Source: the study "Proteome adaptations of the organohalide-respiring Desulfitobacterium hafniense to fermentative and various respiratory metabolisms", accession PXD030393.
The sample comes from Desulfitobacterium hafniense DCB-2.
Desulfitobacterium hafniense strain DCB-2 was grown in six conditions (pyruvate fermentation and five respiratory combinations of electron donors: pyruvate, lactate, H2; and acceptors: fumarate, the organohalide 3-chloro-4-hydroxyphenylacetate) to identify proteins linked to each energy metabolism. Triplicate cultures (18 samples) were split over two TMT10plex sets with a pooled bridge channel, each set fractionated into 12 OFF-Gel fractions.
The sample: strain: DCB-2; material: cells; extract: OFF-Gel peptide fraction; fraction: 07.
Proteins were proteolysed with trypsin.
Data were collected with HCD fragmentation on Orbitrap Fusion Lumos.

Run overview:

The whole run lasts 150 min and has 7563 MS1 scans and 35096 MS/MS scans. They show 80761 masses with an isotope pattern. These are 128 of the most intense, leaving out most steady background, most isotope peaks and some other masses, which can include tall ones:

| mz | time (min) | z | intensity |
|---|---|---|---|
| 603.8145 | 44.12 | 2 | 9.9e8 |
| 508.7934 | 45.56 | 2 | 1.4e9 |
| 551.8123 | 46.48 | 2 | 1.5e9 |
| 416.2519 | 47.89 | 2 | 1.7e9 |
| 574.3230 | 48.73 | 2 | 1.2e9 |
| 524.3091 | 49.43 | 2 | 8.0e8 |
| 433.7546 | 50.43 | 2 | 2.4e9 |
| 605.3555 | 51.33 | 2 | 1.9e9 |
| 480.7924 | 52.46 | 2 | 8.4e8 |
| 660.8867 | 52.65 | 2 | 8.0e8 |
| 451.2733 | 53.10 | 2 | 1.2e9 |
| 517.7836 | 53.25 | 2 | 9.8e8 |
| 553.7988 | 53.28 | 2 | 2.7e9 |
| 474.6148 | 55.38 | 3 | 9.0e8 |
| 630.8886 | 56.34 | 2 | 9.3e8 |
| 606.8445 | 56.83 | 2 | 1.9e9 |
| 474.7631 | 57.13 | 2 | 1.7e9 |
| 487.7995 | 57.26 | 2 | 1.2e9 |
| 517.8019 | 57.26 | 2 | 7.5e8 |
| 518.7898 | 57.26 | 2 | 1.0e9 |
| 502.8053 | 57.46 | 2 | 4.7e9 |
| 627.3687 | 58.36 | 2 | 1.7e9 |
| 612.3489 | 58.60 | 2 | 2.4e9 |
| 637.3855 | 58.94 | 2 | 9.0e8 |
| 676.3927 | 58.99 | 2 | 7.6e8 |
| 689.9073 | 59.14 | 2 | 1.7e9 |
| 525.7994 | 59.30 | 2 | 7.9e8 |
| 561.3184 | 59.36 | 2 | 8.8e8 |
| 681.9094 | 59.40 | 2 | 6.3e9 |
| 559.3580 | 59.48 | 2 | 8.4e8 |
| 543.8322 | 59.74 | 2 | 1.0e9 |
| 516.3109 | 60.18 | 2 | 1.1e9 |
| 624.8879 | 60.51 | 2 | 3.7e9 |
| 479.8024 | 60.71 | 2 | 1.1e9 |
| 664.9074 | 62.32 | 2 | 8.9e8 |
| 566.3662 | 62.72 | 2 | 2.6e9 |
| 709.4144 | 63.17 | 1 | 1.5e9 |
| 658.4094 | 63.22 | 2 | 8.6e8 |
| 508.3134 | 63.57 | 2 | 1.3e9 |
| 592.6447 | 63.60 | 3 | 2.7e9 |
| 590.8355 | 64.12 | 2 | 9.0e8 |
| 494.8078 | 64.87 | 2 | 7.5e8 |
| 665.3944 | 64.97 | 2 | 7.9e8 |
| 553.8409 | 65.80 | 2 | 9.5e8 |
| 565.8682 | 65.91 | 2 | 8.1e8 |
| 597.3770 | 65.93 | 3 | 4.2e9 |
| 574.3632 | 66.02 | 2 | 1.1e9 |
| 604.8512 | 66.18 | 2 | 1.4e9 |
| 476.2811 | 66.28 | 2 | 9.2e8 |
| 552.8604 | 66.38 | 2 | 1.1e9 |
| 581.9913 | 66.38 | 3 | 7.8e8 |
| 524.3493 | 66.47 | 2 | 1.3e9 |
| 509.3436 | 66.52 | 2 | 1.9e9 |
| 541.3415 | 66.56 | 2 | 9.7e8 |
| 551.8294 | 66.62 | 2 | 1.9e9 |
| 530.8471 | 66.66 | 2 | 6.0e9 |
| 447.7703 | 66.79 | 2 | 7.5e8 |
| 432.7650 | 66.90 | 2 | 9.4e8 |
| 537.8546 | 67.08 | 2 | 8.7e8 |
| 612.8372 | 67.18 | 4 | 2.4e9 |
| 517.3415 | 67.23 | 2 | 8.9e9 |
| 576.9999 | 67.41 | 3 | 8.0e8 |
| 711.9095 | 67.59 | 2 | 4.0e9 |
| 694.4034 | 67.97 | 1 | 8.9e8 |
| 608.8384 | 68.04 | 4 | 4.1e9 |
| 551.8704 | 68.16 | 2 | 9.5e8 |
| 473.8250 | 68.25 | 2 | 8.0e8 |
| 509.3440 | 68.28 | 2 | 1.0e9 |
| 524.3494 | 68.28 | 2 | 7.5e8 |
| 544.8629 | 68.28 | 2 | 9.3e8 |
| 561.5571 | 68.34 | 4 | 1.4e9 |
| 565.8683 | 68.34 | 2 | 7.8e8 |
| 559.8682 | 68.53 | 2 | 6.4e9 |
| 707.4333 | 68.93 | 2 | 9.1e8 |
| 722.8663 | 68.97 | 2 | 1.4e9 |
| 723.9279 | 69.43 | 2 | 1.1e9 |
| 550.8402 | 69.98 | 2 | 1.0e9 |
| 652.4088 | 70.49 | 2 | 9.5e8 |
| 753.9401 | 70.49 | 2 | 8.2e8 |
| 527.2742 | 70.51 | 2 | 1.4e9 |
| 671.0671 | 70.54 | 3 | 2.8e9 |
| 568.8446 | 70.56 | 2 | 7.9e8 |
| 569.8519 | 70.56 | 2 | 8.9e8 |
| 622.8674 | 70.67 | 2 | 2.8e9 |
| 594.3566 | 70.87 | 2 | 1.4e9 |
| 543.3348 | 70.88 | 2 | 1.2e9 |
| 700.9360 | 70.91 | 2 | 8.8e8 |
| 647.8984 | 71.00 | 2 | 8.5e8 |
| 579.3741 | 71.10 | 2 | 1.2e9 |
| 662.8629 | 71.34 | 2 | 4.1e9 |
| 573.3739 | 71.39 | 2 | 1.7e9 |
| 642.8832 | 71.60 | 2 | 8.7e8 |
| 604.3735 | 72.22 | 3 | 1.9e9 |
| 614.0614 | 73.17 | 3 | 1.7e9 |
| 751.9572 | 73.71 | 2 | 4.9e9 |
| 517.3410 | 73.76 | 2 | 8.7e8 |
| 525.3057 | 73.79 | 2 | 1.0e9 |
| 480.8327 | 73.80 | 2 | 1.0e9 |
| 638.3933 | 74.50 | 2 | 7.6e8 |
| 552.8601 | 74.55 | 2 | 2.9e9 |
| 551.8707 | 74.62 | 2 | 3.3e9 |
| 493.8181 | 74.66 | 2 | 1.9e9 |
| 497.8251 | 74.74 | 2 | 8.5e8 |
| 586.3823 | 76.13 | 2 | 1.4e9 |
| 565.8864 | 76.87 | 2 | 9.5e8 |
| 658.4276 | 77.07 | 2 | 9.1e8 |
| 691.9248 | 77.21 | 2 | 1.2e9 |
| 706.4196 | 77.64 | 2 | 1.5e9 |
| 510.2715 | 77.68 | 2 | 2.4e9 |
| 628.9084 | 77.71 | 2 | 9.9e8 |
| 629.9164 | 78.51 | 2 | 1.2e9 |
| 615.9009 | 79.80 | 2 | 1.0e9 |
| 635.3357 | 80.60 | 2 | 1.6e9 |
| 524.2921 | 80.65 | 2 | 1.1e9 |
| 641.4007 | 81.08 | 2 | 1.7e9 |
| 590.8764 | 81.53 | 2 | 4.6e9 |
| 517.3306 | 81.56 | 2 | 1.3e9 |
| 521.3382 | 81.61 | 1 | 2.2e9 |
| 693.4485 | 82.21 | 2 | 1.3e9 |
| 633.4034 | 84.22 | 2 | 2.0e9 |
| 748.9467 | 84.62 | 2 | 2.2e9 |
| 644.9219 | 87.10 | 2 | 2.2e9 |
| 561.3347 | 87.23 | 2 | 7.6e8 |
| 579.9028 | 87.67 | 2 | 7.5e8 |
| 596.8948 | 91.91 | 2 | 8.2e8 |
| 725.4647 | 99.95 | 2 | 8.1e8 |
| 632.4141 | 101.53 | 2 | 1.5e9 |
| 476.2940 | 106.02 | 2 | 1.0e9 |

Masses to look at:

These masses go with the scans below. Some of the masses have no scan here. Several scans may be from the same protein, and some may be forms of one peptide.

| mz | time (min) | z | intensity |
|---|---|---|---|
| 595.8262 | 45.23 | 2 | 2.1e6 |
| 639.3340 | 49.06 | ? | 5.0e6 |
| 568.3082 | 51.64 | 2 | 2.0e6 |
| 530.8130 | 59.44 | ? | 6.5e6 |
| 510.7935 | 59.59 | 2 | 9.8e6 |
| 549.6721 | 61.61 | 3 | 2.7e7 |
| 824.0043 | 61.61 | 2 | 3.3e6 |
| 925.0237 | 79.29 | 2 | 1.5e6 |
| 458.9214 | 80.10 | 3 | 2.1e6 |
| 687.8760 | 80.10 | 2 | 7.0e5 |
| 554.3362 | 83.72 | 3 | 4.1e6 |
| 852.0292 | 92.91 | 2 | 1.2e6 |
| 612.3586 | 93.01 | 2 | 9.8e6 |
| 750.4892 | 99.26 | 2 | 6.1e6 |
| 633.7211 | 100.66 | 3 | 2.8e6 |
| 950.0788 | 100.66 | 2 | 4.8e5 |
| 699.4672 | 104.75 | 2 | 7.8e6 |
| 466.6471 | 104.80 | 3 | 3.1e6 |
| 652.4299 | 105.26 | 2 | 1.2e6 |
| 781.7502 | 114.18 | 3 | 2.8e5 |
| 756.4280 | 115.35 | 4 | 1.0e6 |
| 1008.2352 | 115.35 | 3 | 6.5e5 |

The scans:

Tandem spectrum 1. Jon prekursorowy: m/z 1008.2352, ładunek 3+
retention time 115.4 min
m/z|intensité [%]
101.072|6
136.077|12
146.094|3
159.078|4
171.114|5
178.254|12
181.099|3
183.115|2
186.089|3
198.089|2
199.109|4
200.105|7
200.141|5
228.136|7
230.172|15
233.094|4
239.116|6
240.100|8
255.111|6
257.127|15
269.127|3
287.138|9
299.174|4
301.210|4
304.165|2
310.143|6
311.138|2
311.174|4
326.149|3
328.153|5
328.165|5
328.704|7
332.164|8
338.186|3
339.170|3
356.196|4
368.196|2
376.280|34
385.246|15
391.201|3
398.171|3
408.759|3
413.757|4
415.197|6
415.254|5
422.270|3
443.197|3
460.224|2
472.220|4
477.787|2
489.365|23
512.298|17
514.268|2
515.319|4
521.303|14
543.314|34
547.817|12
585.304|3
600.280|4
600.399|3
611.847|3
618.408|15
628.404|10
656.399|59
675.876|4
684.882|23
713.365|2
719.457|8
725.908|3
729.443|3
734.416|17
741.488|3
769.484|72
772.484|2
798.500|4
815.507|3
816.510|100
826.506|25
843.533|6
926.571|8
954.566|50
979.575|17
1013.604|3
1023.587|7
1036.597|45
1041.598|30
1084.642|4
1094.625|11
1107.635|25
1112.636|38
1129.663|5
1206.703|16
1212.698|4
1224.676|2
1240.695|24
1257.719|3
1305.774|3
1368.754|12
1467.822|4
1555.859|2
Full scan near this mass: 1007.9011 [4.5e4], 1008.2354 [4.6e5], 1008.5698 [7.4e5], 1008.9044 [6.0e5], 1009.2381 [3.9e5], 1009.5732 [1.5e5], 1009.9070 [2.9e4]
Interpreted peaks:
y1 +K[TMT6plex]: 376.280
y2 +I: 489.365
y3 +E: 618.408
y4 +T: 719.457
y5 +P: 816.510
y5++: 408.759
y6 +Y: 979.575
y7 +G: 1036.597
y8 +A: 1107.635
y9 +V: 1206.703
y10 +V: 1305.774
y12 +YS: 1555.859
b1 +[TMT6plex]-A: 301.210
b2 +N: 415.254
b3 +Q: 543.314
b4 +I: 656.399
b5 +L: 769.484
b6 +G: 826.506
b7 +Q: 954.566
b8 +S: 1041.598
b9 +A: 1112.636
b10 +Q: 1240.695
b11 +Q: 1368.754
b12 +V: 1467.822
y3-H2O: 600.399
y5-H2O: 798.500
b8-H2O: 1023.587
b9-H2O: 1094.625
a3: 515.319
a4: 628.404
a5: 741.488
a7: 926.571
a8: 1013.604
a9: 1084.642
a10: 1212.698
internal SA: 159.078
internal LG: 171.114
internal PT-H2O: 181.099
internal GQ: 186.089
internal PT: 199.109
internal AQ: 200.105
internal QV-CO: 200.141
internal QV: 228.136
internal QQ: 257.127
internal QSA-H2O: 269.127
internal QSA: 287.138
internal LGQ: 299.174
internal PTE-H2O: 310.143
internal PTE: 328.153
internal AQQ: 328.165
internal NQI: 356.196
internal QVY: 391.201
internal QSAQ: 415.197
Imm-Q: 101.072
Imm-Y: 136.077
tag ion: 230.172
Candidate: [TMT6plex]-ANQILGQSAQQVYSVVAGYPTEIK[TMT6plex]
P(correct): 0.99

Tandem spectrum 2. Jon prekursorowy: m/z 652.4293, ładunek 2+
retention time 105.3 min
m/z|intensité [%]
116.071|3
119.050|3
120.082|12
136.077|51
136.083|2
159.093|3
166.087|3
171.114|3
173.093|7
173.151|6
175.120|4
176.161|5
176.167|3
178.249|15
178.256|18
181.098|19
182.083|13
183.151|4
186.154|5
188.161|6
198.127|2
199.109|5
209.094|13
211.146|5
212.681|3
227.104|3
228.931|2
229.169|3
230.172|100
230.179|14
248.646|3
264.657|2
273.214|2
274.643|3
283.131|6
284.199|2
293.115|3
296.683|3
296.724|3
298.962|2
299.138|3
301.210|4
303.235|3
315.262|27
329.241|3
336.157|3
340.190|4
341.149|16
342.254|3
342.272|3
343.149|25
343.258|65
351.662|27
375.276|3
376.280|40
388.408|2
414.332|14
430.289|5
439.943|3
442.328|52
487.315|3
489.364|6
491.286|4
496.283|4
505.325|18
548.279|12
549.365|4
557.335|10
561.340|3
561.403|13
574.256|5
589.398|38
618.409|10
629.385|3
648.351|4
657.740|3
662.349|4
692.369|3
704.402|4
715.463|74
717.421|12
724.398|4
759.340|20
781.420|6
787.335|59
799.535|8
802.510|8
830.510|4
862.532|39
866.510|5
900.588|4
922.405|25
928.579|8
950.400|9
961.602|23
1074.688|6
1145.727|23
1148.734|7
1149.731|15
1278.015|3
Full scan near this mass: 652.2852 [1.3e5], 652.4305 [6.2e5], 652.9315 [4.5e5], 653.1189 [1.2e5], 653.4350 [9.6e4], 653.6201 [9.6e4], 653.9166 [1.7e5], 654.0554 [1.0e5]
Interpreted peaks:
y1 +K[TMT6plex]: 376.280
y2 +E: 505.325
y3 +L: 618.409
y4 +P: 715.463
y5 +F: 862.532
y6 +V: 961.602
b1 +[TMT6plex]-L: 343.258
b2 +V: 442.328
b3 +F: 589.398
b5 +PL: 799.535
b6 +E: 928.579
y2-H2O: 487.315
a1: 315.262
a2: 414.332
a3: 561.403
a6: 900.588
internal PLE: 340.190
Imm-F: 120.082
tag ion: 230.172
Candidate: [TMT6plex]-LVFPLEK[TMT6plex]
P(correct): 0.99

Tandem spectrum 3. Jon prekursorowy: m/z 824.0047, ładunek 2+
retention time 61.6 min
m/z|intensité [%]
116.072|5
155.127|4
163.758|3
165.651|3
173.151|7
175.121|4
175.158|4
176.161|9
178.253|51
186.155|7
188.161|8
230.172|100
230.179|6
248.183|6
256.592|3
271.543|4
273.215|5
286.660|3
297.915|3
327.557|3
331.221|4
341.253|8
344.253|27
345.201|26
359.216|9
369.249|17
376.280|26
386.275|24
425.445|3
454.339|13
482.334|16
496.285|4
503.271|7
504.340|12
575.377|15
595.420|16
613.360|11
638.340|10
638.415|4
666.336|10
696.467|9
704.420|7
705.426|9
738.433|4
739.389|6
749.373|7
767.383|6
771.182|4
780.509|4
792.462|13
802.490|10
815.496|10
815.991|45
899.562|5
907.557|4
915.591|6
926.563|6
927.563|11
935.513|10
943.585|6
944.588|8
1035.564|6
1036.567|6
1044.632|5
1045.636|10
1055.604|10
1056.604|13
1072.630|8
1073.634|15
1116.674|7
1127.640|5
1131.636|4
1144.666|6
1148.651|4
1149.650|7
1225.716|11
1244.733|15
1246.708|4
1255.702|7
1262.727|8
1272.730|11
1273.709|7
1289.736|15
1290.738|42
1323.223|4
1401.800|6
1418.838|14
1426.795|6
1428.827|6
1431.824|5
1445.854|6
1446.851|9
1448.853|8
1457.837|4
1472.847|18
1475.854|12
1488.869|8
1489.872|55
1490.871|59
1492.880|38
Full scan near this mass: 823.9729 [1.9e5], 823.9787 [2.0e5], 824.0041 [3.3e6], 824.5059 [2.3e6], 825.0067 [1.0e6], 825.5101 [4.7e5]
Interpreted peaks:
y1 +K[TMT6plex]: 376.280
y2 +Q: 504.340
y3 +A: 575.377
y4 +E: 704.420
y7 +TTE: 1035.564
y8 +L: 1148.651
b1 +[TMT6plex]-R: 386.275
b6: 943.585
b7 +E: 1072.630
b2-NH3: 482.334
b3-NH3: 595.420
b4-NH3: 696.467
b6-NH3: 926.563
b7-NH3: 1055.604
a6: 915.591
a7: 1044.632
prec-NH3++: 815.496
tag ion: 230.172
b6 isotope: 944.588
y7 isotope: 1036.567
b7-NH3 isotope: 1056.604
Candidate: [TMT6plex]-RILTTEEAQK[TMT6plex]
P(correct): 0.90

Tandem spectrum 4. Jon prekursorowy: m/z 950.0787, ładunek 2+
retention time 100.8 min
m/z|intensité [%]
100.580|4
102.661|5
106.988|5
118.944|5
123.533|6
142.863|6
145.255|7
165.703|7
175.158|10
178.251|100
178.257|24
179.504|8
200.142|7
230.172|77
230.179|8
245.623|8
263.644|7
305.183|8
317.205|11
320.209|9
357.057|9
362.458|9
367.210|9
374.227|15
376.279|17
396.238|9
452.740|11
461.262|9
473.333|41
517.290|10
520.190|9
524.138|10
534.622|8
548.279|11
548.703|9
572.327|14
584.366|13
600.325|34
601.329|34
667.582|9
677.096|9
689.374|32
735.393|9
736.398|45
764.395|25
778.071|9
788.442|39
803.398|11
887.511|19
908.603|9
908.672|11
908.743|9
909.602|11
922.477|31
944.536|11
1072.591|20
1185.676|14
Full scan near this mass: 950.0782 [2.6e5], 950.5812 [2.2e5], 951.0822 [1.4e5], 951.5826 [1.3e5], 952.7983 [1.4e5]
Interpreted peaks:
y1 +K[TMT6plex]: 376.279
y2 +P: 473.333
b1 +[TMT6plex]-S: 317.205
b3 +SG: 461.262
b5 +VE: 689.374
b6 +V: 788.442
b7 +V: 887.511
b8 +G: 944.536
b9 +Q: 1072.591
b10 +L: 1185.676
y3-NH3: 584.366
tag ion: 230.172
Candidate: [TMT6plex]-SSGVEVVGQLLQPK[TMT6plex]
P(correct): 0.98

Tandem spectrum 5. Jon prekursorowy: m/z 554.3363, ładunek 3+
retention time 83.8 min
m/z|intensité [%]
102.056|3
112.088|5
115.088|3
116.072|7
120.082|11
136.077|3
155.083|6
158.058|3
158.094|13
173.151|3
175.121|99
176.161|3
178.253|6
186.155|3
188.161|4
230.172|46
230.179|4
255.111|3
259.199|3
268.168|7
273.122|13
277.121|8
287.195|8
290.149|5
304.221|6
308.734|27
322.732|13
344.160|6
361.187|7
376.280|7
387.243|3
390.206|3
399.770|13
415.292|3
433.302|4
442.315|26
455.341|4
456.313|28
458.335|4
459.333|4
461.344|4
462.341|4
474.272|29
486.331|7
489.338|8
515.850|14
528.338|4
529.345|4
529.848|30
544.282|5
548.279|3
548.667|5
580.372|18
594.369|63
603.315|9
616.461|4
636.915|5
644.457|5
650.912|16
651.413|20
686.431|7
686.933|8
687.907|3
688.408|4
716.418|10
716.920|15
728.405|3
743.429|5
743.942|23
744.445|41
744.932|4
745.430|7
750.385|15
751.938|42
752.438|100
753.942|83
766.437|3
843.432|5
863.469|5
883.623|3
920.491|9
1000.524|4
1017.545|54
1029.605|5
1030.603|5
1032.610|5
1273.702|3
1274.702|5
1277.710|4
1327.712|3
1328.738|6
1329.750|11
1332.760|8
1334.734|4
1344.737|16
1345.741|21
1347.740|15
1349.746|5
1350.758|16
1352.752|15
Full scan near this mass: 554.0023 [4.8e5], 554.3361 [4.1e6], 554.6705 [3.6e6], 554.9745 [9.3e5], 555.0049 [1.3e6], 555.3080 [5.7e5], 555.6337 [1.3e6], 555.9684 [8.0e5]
Interpreted peaks:
y1 +R: 175.121
y2 +D: 290.149
y3 +A: 361.187
y4 +L: 474.272
y5 +E: 603.315
y6 +F: 750.385
y7 +L: 863.469
y8 +G: 920.491
y9 +P: 1017.545
y10++ +K[TMT6plex]: 687.907
b1 +[TMT6plex]-G: 287.195
b2 +K[TMT6plex]: 644.457
b2++: 322.732
b4++ +PG: 399.770
b5++ +L: 456.313
b6++ +F: 529.848
b7++ +E: 594.369
b8++ +L: 650.912
b9++ +A: 686.431
b10++ +D: 743.942
y1-NH3: 158.094
y2-NH3: 273.122
y3-NH3: 344.160
y9-NH3: 1000.524
a1: 259.199
a2: 616.461
internal PGL: 268.168
internal LFE: 390.206
internal PGLFE: 544.282
Imm-E: 102.056
Imm-R-NH3: 112.088
Imm-F: 120.082
tag ion: 230.172
b8++ isotope: 651.413
b9++ isotope: 686.933
y10++ isotope: 688.408
b10++ isotope: 744.445
Candidate: [TMT6plex]-GK[TMT6plex]PGLFELADR
P(correct): 0.99

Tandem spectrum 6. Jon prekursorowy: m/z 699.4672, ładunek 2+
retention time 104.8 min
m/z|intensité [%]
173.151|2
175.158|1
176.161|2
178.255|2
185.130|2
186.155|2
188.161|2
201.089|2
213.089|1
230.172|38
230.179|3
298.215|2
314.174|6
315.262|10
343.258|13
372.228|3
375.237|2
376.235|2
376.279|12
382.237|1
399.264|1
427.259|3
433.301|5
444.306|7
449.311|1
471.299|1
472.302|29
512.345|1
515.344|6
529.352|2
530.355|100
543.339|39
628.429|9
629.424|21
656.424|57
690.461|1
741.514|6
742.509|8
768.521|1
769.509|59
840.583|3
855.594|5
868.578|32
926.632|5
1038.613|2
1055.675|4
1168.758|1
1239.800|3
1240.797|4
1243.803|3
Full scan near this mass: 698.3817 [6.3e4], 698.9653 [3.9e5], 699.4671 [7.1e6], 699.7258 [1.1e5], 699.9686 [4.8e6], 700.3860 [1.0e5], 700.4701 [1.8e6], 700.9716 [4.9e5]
Interpreted peaks:
y1 +K[TMT6plex]: 376.279
y2 +G: 433.301
y3 +P: 530.355
y4 +V: 629.424
y5 +L: 742.509
y6 +L: 855.594
y7 +A: 926.632
y8 +E: 1055.675
b1 +[TMT6plex]-L: 343.258
b2 +E: 472.302
b3 +A: 543.339
b4 +L: 656.424
b5 +L: 769.509
b6 +V: 868.578
y3-H2O: 512.345
a1: 315.262
a2: 444.306
a3: 515.344
a4: 628.429
a5: 741.514
a6: 840.583
prec-H2O++: 690.461
internal AL: 185.130
internal EA: 201.089
internal ALL: 298.215
internal EAL: 314.174
internal EALL: 427.259
tag ion: 230.172
Candidate: [TMT6plex]-LEALLVPGK[TMT6plex]
P(correct): 0.99

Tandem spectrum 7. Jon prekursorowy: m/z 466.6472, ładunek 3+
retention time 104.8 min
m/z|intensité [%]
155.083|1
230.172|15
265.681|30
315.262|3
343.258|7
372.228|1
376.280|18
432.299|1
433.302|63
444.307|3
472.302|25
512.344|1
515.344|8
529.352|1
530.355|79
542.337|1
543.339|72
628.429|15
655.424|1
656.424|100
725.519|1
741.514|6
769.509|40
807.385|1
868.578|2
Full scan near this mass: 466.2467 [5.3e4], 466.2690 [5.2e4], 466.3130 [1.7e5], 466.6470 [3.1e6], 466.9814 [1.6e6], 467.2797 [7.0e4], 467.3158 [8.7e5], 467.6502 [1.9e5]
Same neutral mass as scan 6, at another charge and at about the same time. Recurring here: that scan's b2, b3, b4, b5, b6, y1, y2 and y3.
Interpreted peaks:
y1 +K[TMT6plex]: 376.280
y2 +G: 433.302
y3 +P: 530.355
y3++: 265.681
b1 +[TMT6plex]-L: 343.258
b2 +E: 472.302
b3 +A: 543.339
b4 +L: 656.424
b5 +L: 769.509
b6 +V: 868.578
y3-H2O: 512.344
a1: 315.262
a2: 444.307
a3: 515.344
a4: 628.429
a5: 741.514
internal PG: 155.083
tag ion: 230.172
Candidate: [TMT6plex]-LEALLVPGK[TMT6plex]
P(correct): 0.99

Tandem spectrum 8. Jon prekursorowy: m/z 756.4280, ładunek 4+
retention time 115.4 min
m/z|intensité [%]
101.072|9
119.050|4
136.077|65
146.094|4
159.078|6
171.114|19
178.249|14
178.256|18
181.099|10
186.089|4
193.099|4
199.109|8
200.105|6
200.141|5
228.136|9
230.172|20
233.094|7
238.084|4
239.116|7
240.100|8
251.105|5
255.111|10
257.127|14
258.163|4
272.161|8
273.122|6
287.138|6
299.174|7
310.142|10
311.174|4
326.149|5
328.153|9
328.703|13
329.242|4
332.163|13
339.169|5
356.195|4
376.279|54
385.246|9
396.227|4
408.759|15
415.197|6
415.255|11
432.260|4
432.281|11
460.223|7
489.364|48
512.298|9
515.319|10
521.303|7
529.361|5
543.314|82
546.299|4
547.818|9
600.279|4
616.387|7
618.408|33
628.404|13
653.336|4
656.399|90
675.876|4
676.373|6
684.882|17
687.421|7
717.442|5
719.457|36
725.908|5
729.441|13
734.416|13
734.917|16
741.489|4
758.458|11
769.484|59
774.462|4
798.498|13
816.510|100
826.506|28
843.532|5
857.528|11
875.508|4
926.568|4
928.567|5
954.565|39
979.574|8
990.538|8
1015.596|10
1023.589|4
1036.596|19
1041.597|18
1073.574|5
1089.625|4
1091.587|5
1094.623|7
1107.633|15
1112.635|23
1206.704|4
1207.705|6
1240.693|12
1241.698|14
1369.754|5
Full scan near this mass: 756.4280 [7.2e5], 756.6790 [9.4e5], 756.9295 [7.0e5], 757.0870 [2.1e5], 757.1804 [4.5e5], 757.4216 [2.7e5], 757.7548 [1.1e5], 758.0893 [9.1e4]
Same neutral mass as scan 1, in a different charge state and at about the same time. Recurring here: scan 1's y3, y4, y5, y5++, y6, y7, y8 and y9.
Interpreted peaks:
y1 +K[TMT6plex]: 376.279
y2 +I: 489.364
y3 +E: 618.408
y4 +T: 719.457
y5 +P: 816.510
y5++: 408.759
y6 +Y: 979.574
y7 +G: 1036.596
y8 +A: 1107.633
y9 +V: 1206.704
b2 +[TMT6plex]-AN: 415.255
b3 +Q: 543.314
b4 +I: 656.399
b5 +L: 769.484
b6 +G: 826.506
b7 +Q: 954.565
b8 +S: 1041.597
b9 +A: 1112.635
b10 +Q: 1240.693
y5-H2O: 798.498
y8-H2O: 1089.625
b8-H2O: 1023.589
b9-H2O: 1094.623
a3: 515.319
a4: 628.404
a5: 741.489
a7: 926.568
internal SA: 159.078
internal LG: 171.114
internal PT-H2O: 181.099
internal GQ: 186.089
internal PT: 199.109
internal AQ: 200.105
internal QV-CO: 200.141
internal QV: 228.136
internal YS-H2O: 233.094
internal YS: 251.105
internal GQS-H2O: 255.111
internal QQ: 257.127
internal GQS: 273.122
internal QSA: 287.138
internal LGQ: 299.174
internal PTE-H2O: 310.142
internal PTE: 328.153
internal NQI: 356.195
internal QSAQ: 415.197
Imm-Q: 101.072
Imm-Y: 136.077
tag ion: 230.172
y9 isotope: 1207.705
b10 isotope: 1241.698
Candidate: [TMT6plex]-ANQILGQSAQQVYSVVAGYPTEIK[TMT6plex]
P(correct): 0.99

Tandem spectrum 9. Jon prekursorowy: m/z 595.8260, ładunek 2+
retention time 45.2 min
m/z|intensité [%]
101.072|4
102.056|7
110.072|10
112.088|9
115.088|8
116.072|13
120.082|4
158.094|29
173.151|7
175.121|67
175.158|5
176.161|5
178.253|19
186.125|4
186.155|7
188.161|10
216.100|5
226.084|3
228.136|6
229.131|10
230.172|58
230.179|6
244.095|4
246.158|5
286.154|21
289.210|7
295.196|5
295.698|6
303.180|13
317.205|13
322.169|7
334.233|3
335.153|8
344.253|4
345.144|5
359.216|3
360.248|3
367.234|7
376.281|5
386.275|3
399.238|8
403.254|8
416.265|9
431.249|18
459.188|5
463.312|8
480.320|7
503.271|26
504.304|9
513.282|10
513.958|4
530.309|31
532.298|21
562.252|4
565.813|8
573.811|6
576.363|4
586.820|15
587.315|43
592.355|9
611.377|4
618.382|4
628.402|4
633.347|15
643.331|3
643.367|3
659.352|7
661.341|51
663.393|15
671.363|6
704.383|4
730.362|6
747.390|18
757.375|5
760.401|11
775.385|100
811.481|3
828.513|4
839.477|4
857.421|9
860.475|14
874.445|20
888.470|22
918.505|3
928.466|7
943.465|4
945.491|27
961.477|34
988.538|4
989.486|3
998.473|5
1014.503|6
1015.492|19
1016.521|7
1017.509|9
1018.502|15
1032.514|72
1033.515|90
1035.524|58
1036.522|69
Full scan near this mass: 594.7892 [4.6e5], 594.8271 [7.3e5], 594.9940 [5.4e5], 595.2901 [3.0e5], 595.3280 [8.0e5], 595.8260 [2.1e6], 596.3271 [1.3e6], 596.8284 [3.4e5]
Interpreted peaks:
y1 +R: 175.121
y2 +A: 246.158
y3 +G: 303.180
y4 +I: 416.265
y5 +N: 530.309
y6 +E: 659.352
y7 +T: 760.401
y8 +N: 874.445
b1 +[TMT6plex]-S: 317.205
b2 +N: 431.249
b3 +T: 532.298
b4 +E: 661.341
b5 +N: 775.385
b6 +I: 888.470
b7 +G: 945.491
b8 +A: 1016.521
y1-NH3: 158.094
y2-NH3: 229.131
y3-NH3: 286.154
y4-NH3: 399.238
y5-NH3: 513.282
y8-NH3: 857.421
b4-H2O: 643.331
b5-H2O: 757.375
b7-NH3: 928.466
a1: 289.210
a2: 403.254
a3: 504.304
a4: 633.347
a5: 747.390
a6: 860.475
a8: 988.538
prec-H2O++: 586.820
prec-NH3++: 587.315
internal NT: 216.100
internal EN-H2O: 226.084
internal NI: 228.136
internal EN: 244.095
internal NTE: 345.144
internal NTEN: 459.188
Imm-E: 102.056
Imm-R-NH3: 112.088
tag ion: 230.172
Candidate: [TMT6plex]-SNTENIGAR
P(correct): 0.99

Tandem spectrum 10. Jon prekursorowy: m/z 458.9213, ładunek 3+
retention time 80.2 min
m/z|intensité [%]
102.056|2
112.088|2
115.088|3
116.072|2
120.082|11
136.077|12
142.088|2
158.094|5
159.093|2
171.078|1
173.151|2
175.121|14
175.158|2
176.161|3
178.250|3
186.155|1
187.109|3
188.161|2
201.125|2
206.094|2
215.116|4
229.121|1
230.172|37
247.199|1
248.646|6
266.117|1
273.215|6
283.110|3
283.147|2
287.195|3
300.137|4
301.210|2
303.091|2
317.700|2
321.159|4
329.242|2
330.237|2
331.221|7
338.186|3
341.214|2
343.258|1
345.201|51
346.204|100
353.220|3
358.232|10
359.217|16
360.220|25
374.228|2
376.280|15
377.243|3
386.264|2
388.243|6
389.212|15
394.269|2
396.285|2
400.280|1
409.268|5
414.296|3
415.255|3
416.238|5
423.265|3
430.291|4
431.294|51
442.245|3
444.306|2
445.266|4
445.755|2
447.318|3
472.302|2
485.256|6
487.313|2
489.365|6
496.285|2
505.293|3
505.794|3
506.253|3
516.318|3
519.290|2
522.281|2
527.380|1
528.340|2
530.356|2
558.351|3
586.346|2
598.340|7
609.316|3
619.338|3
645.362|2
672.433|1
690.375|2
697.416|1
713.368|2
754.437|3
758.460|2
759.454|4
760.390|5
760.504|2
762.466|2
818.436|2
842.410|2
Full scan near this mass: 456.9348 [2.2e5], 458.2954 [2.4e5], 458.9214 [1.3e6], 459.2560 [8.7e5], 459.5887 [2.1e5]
Interpreted peaks:
y1 +R: 175.121
y2 +Y: 338.186
y3 +F: 485.256
y4 +L: 598.340
y5 +D: 713.368
y6 +E: 842.410
b1 +[TMT6plex]-F: 377.243
b4++ +RED: 389.212
b5++ +L: 445.755
b6++ +F: 519.290
y1-NH3: 158.094
y2-NH3: 321.159
b2-NH3: 516.318
b3-NH3: 645.362
b4-NH3: 760.390
Imm-E: 102.056
Imm-R-NH3: 112.088
Imm-F: 120.082
Imm-Y: 136.077
tag ion: 230.172
Candidate: [TMT6plex]-FREDLFYR
P(correct): 0.98

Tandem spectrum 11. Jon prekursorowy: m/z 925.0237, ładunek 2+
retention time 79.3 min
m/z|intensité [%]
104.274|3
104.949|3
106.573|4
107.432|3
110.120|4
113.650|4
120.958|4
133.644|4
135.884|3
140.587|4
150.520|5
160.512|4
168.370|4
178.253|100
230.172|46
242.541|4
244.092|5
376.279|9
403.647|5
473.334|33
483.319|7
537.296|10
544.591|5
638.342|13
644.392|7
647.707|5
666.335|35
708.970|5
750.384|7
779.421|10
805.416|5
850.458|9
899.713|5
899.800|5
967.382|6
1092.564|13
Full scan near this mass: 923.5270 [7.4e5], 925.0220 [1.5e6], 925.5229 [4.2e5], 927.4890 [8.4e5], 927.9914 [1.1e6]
Interpreted peaks:
y1 +K[TMT6plex]: 376.279
y2 +P: 473.334
y4 +GN: 644.392
b3 +[TMT6plex]-SYG: 537.296
b4 +E: 666.335
b5 +I: 779.421
b6 +A: 850.458
b8 +QN: 1092.564
a4: 638.342
tag ion: 230.172
Candidate: [TMT6plex]-SYGEIAQNIGNPK[TMT6plex]
P(correct): 0.99

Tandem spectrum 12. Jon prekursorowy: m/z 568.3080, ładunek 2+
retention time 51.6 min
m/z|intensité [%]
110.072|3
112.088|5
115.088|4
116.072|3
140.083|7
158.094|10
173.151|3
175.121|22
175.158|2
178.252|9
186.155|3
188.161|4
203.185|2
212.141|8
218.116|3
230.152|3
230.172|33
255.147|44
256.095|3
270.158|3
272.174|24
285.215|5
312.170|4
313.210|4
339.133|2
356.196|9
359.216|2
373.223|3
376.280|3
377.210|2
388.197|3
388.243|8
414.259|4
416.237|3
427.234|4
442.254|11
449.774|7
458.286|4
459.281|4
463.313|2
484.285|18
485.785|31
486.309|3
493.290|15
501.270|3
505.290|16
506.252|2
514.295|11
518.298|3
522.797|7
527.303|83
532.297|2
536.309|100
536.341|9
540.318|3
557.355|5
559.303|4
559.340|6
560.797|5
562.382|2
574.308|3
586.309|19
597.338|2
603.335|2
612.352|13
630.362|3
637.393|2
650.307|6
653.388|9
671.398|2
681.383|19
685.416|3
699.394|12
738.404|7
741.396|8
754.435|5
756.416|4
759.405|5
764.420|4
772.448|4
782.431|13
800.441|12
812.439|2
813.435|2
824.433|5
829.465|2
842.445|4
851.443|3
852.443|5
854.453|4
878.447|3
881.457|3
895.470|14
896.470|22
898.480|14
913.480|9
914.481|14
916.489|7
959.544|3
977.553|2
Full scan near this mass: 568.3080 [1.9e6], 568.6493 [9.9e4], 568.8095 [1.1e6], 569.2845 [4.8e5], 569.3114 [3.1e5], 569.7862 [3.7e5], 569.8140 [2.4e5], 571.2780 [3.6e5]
Interpreted peaks:
y1 +R: 175.121
y2 +P: 272.174
y3 +T: 373.223
y4 +L: 486.309
b3 +[TMT6plex]-M[Dioxidation]EQ: 650.307
y1-NH3: 158.094
y2-NH3: 255.147
y3-NH3: 356.196
y5-NH3: 597.338
prec-H2O++: 559.303
Imm-R-NH3: 112.088
tag ion: 230.172
Candidate: [TMT6plex]-M[Dioxidation]EQLTPR
P(correct): 0.40
Other candidates: other, 0.60

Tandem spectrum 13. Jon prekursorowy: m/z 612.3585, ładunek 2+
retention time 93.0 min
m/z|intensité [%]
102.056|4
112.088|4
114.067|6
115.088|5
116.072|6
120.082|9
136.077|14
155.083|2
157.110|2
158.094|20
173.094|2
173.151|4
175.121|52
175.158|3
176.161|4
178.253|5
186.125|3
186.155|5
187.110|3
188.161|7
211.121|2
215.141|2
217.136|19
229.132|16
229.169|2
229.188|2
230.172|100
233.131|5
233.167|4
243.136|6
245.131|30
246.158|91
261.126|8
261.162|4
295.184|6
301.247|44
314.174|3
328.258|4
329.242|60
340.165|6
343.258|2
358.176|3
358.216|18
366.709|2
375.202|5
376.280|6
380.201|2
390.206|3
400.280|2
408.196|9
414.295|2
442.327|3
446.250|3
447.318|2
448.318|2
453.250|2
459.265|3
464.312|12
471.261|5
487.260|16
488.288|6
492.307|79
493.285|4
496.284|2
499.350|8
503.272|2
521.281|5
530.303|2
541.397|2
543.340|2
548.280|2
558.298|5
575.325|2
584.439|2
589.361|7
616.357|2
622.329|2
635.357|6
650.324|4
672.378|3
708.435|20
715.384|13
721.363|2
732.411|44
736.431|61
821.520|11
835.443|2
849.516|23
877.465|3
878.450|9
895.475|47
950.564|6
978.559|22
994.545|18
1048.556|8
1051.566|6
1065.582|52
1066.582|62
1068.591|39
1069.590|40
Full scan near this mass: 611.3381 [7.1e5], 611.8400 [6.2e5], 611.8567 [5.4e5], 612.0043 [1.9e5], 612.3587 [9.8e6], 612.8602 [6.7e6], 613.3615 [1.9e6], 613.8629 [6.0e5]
Interpreted peaks:
y1 +R: 175.121
y2 +A: 246.158
y3 +E: 375.202
y4 +L: 488.288
y5 +F: 635.357
y6 +P: 732.411
y6++: 366.709
y7 +Y: 895.475
b1 +[TMT6plex]-V: 329.242
b2 +Y: 492.307
b3 +P: 589.361
b4 +F: 736.431
b5 +L: 849.516
b6 +E: 978.559
y1-H2O: 157.110
y1-NH3: 158.094
y2-NH3: 229.132
y3-NH3: 358.176
y4-NH3: 471.261
y6-NH3: 715.384
y7-H2O: 877.465
y7-NH3: 878.450
a1: 301.247
a2: 464.312
a4: 708.435
a5: 821.520
a6: 950.564
internal LE-CO: 215.141
internal PF-CO: 217.136
internal YP-CO: 233.131
internal FL-CO: 233.167
internal LE: 243.136
internal PF: 245.131
internal YP: 261.126
internal FL: 261.162
internal LEA: 314.174
internal PFL: 358.216
internal FLE: 390.206
internal YPF: 408.196
internal PFLE: 487.260
internal YPFL: 521.281
internal PFLEA: 558.298
Imm-E: 102.056
Imm-R-NH3: 112.088
Imm-F: 120.082
Imm-Y: 136.077
tag ion: 230.172
Candidate: [TMT6plex]-VYPFLEAR
P(correct): 0.99

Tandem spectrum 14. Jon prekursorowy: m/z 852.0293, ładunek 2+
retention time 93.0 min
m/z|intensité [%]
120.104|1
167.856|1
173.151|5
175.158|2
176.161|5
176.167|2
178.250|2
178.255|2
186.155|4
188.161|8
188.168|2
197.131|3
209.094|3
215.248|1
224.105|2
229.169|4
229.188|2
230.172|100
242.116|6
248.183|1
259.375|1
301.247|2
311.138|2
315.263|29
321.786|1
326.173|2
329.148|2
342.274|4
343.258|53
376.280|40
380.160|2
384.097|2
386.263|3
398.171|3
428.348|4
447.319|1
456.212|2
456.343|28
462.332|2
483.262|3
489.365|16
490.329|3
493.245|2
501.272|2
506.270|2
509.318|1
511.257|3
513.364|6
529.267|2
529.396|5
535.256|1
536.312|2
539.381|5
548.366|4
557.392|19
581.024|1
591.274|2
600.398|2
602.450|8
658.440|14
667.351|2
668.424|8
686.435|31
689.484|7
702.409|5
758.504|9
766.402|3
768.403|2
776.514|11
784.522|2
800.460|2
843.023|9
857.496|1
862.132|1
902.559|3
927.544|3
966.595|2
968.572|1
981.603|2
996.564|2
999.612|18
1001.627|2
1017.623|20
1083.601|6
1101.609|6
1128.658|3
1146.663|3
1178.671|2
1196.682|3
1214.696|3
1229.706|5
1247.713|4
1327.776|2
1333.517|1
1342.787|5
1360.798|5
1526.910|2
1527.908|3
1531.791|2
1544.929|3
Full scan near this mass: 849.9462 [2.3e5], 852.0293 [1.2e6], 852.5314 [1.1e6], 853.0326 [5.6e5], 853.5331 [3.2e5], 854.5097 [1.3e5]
Interpreted peaks:
y1 +K[TMT6plex]: 376.280
y2 +I: 489.365
y3 +L: 602.450
y4 +S: 689.484
y5 +S: 776.514
y7 +P[Oxidation]Q: 1017.623
y7++: 509.318
y8 +E: 1146.663
y9 +T: 1247.713
y10 +L: 1360.798
b1 +[TMT6plex]-I: 343.258
b2 +L: 456.343
b3 +T: 557.392
b4 +E: 686.435
b6 +P[Oxidation]Q: 927.544
b8 +SS: 1101.609
b9 +L: 1214.696
b10 +I: 1327.776
y5-H2O: 758.504
y7-H2O: 999.612
y8-H2O: 1128.658
y9-H2O: 1229.706
y10-H2O: 1342.787
b3-H2O: 539.381
b4-H2O: 668.424
b7-H2O: 996.564
b8-H2O: 1083.601
b9-H2O: 1196.682
a1: 315.263
a2: 428.348
a3: 529.396
a4: 658.440
prec-H2O++: 843.023
internal P[Oxidation]Q: 242.116
internal P[Oxidation]QS-H2O: 311.138
internal P[Oxidation]QS: 329.148
internal P[Oxidation]QSSL: 529.267
tag ion: 230.172
Candidate: [TMT6plex]-ILTEP[Oxidation]QSSLIK[TMT6plex]
P(correct): 0.70
Other candidates: other, 0.30

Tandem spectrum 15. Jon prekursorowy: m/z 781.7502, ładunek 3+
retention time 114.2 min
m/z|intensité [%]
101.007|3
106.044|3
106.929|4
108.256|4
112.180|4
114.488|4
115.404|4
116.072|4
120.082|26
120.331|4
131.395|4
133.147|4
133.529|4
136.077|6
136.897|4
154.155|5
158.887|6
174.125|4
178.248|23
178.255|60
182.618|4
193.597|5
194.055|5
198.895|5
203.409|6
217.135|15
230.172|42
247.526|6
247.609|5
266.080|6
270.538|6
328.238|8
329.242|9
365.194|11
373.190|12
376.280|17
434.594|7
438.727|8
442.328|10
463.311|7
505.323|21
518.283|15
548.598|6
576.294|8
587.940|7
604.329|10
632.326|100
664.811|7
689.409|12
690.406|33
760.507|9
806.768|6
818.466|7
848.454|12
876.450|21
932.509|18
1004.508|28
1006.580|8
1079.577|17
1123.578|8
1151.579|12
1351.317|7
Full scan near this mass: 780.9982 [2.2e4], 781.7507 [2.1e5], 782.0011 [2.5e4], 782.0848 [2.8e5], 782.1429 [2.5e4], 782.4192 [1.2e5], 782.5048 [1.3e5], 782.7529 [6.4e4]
Interpreted peaks:
y1 +K[TMT6plex]: 376.280
y2 +E: 505.323
y4 +GQ: 690.406
y5 +Q: 818.466
y6 +N: 932.509
y7 +F: 1079.577
b3 +[TMT6plex]-NSS: 518.283
b4 +N: 632.326
b6 +PF: 876.450
b7 +Q: 1004.508
b8 +F: 1151.579
a4: 604.329
a6: 848.454
a8: 1123.578
internal PFQ: 373.190
Imm-F: 120.082
tag ion: 230.172
Candidate: [TMT6plex]-NSSNPFQFLFNQGQEK[TMT6plex]
P(correct): 0.99

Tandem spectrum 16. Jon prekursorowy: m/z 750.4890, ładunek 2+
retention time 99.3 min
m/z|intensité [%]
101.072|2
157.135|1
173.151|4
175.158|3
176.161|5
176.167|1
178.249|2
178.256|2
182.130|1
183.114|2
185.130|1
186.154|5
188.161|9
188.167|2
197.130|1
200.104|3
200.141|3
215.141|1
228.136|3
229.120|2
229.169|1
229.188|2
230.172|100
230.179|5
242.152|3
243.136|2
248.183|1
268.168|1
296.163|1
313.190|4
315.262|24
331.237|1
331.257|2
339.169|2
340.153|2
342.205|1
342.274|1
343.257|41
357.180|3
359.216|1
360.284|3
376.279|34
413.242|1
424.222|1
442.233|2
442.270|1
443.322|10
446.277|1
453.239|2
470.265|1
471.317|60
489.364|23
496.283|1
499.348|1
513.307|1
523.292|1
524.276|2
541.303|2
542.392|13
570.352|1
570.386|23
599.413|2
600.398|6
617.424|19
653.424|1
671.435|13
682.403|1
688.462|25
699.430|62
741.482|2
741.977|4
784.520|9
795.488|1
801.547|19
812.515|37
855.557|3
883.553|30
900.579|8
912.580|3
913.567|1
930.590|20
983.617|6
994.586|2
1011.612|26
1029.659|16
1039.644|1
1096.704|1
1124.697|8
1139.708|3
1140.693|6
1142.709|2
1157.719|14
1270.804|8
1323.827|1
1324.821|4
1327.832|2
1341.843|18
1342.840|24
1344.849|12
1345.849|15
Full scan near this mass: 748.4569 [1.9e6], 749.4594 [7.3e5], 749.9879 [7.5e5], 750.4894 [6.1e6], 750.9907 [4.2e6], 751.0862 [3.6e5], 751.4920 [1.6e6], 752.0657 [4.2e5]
Interpreted peaks:
y1 +K[TMT6plex]: 376.279
y2 +L: 489.364
y3 +Q: 617.424
y4 +A: 688.462
y5 +L: 801.547
y6 +E: 930.590
y7 +V: 1029.659
y8 +Q: 1157.719
b1 +[TMT6plex]-L: 343.257
b2 +Q: 471.317
b3 +V: 570.386
b4 +E: 699.430
b5 +L: 812.515
b6 +A: 883.553
b7 +Q: 1011.612
b8 +L: 1124.697
y3-H2O: 599.413
y3-NH3: 600.398
y4-NH3: 671.435
y5-NH3: 784.520
y6-H2O: 912.580
y6-NH3: 913.567
y8-H2O: 1139.708
y8-NH3: 1140.693
y8-H2O++: 570.352
b4-NH3: 682.403
b5-NH3: 795.488
b7-NH3: 994.586
a1: 315.262
a2: 443.322
a3: 542.392
a6: 855.557
a7: 983.617
a8: 1096.704
prec-H2O++: 741.482
prec-NH3++: 741.977
internal LA-CO: 157.135
internal LA: 185.130
internal AQ: 200.104
internal QV-CO: 200.141
internal EL-CO: 215.141
internal QV: 228.136
internal VE: 229.120
internal QL: 242.152
internal EL: 243.136
internal LAQ: 313.190
internal QVE-H2O: 339.169
internal VEL: 342.205
internal QVE: 357.180
internal VELA: 413.242
internal ELAQ: 442.233
internal QVEL: 470.265
Imm-Q: 101.072
tag ion: 230.172
Candidate: [TMT6plex]-LQVELAQLK[TMT6plex]
P(correct): 0.99

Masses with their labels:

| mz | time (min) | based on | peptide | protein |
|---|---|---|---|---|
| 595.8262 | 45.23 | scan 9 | [TMT6plex]-SNTENIGAR | hslU |
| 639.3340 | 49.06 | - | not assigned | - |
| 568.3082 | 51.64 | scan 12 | [TMT6plex]-M[Dioxidation]EQLTPR (only a guess) | hslU, if the peptide is right |
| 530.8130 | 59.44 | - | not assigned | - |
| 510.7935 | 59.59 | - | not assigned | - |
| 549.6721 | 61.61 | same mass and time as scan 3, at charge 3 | [TMT6plex]-RILTTEEAQK[TMT6plex] | hslU |
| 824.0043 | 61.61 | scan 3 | [TMT6plex]-RILTTEEAQK[TMT6plex] | hslU |
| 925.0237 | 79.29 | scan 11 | [TMT6plex]-SYGEIAQNIGNPK[TMT6plex] | Methylated-DNA--protein-cysteine methyltransferase (B8G271) |
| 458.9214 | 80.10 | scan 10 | [TMT6plex]-FREDLFYR | PAS modulated sigma54 specific transcriptional regulator, Fis family (B8FV24) |
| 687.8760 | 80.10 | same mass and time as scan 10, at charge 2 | [TMT6plex]-FREDLFYR | PAS modulated sigma54 specific transcriptional regulator, Fis family (B8FV24) |
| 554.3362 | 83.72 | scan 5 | [TMT6plex]-GK[TMT6plex]PGLFELADR | PAS modulated sigma54 specific transcriptional regulator, Fis family (B8FV24) |
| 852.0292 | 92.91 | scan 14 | [TMT6plex]-ILTEP[Oxidation]QSSLIK[TMT6plex] (uncertain) | hslU, if the peptide is right |
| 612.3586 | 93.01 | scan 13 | [TMT6plex]-VYPFLEAR | Methylated-DNA--protein-cysteine methyltransferase (B8G271) |
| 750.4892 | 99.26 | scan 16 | [TMT6plex]-LQVELAQLK[TMT6plex] | hflX |
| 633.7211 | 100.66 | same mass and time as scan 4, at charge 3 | [TMT6plex]-SSGVEVVGQLLQPK[TMT6plex] | hflX |
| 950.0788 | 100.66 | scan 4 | [TMT6plex]-SSGVEVVGQLLQPK[TMT6plex] | hflX |
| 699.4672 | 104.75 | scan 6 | [TMT6plex]-LEALLVPGK[TMT6plex] | hslU |
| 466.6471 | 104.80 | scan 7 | [TMT6plex]-LEALLVPGK[TMT6plex] | hslU |
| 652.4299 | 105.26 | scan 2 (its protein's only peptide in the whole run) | [TMT6plex]-LVFPLEK[TMT6plex] | hisG (rests on one peptide) |
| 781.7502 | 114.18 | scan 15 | [TMT6plex]-NSSNPFQFLFNQGQEK[TMT6plex] | hslU |
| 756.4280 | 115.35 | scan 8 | [TMT6plex]-ANQILGQSAQQVYSVVAGYPTEIK[TMT6plex] | Adenosylcobinamide kinase (B8G2F4) |
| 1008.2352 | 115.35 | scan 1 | [TMT6plex]-ANQILGQSAQQVYSVVAGYPTEIK[TMT6plex] | Adenosylcobinamide kinase (B8G2F4) |

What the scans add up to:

- Scans 3, 6, 7, 9 and 15: 4 peptides of ATP-dependent protease ATPase subunit HslU (hslU, B8FRG8). These scans cover residues 131-139, 144-159, 237-246 and 399-407 of its 458 residues. Scans 12 and 14 may belong here too.
- Scans 4 and 16: 2 peptides of GTPase HflX (hflX, B8FWD8). These scans cover residues 200-213 and 286-294 of its 530 residues.
- Scans 5 and 10: 2 peptides of PAS modulated sigma54 specific transcriptional regulator, Fis family (Dhaf_0604, B8FV24). These scans cover residues 238-248 and 308-315 of its 476 residues.
- Scans 11 and 13: 2 peptides of Methylated-DNA--protein-cysteine methyltransferase (Dhaf_1333, B8G271). These scans cover residues 148-155 and 326-338 of its 391 residues.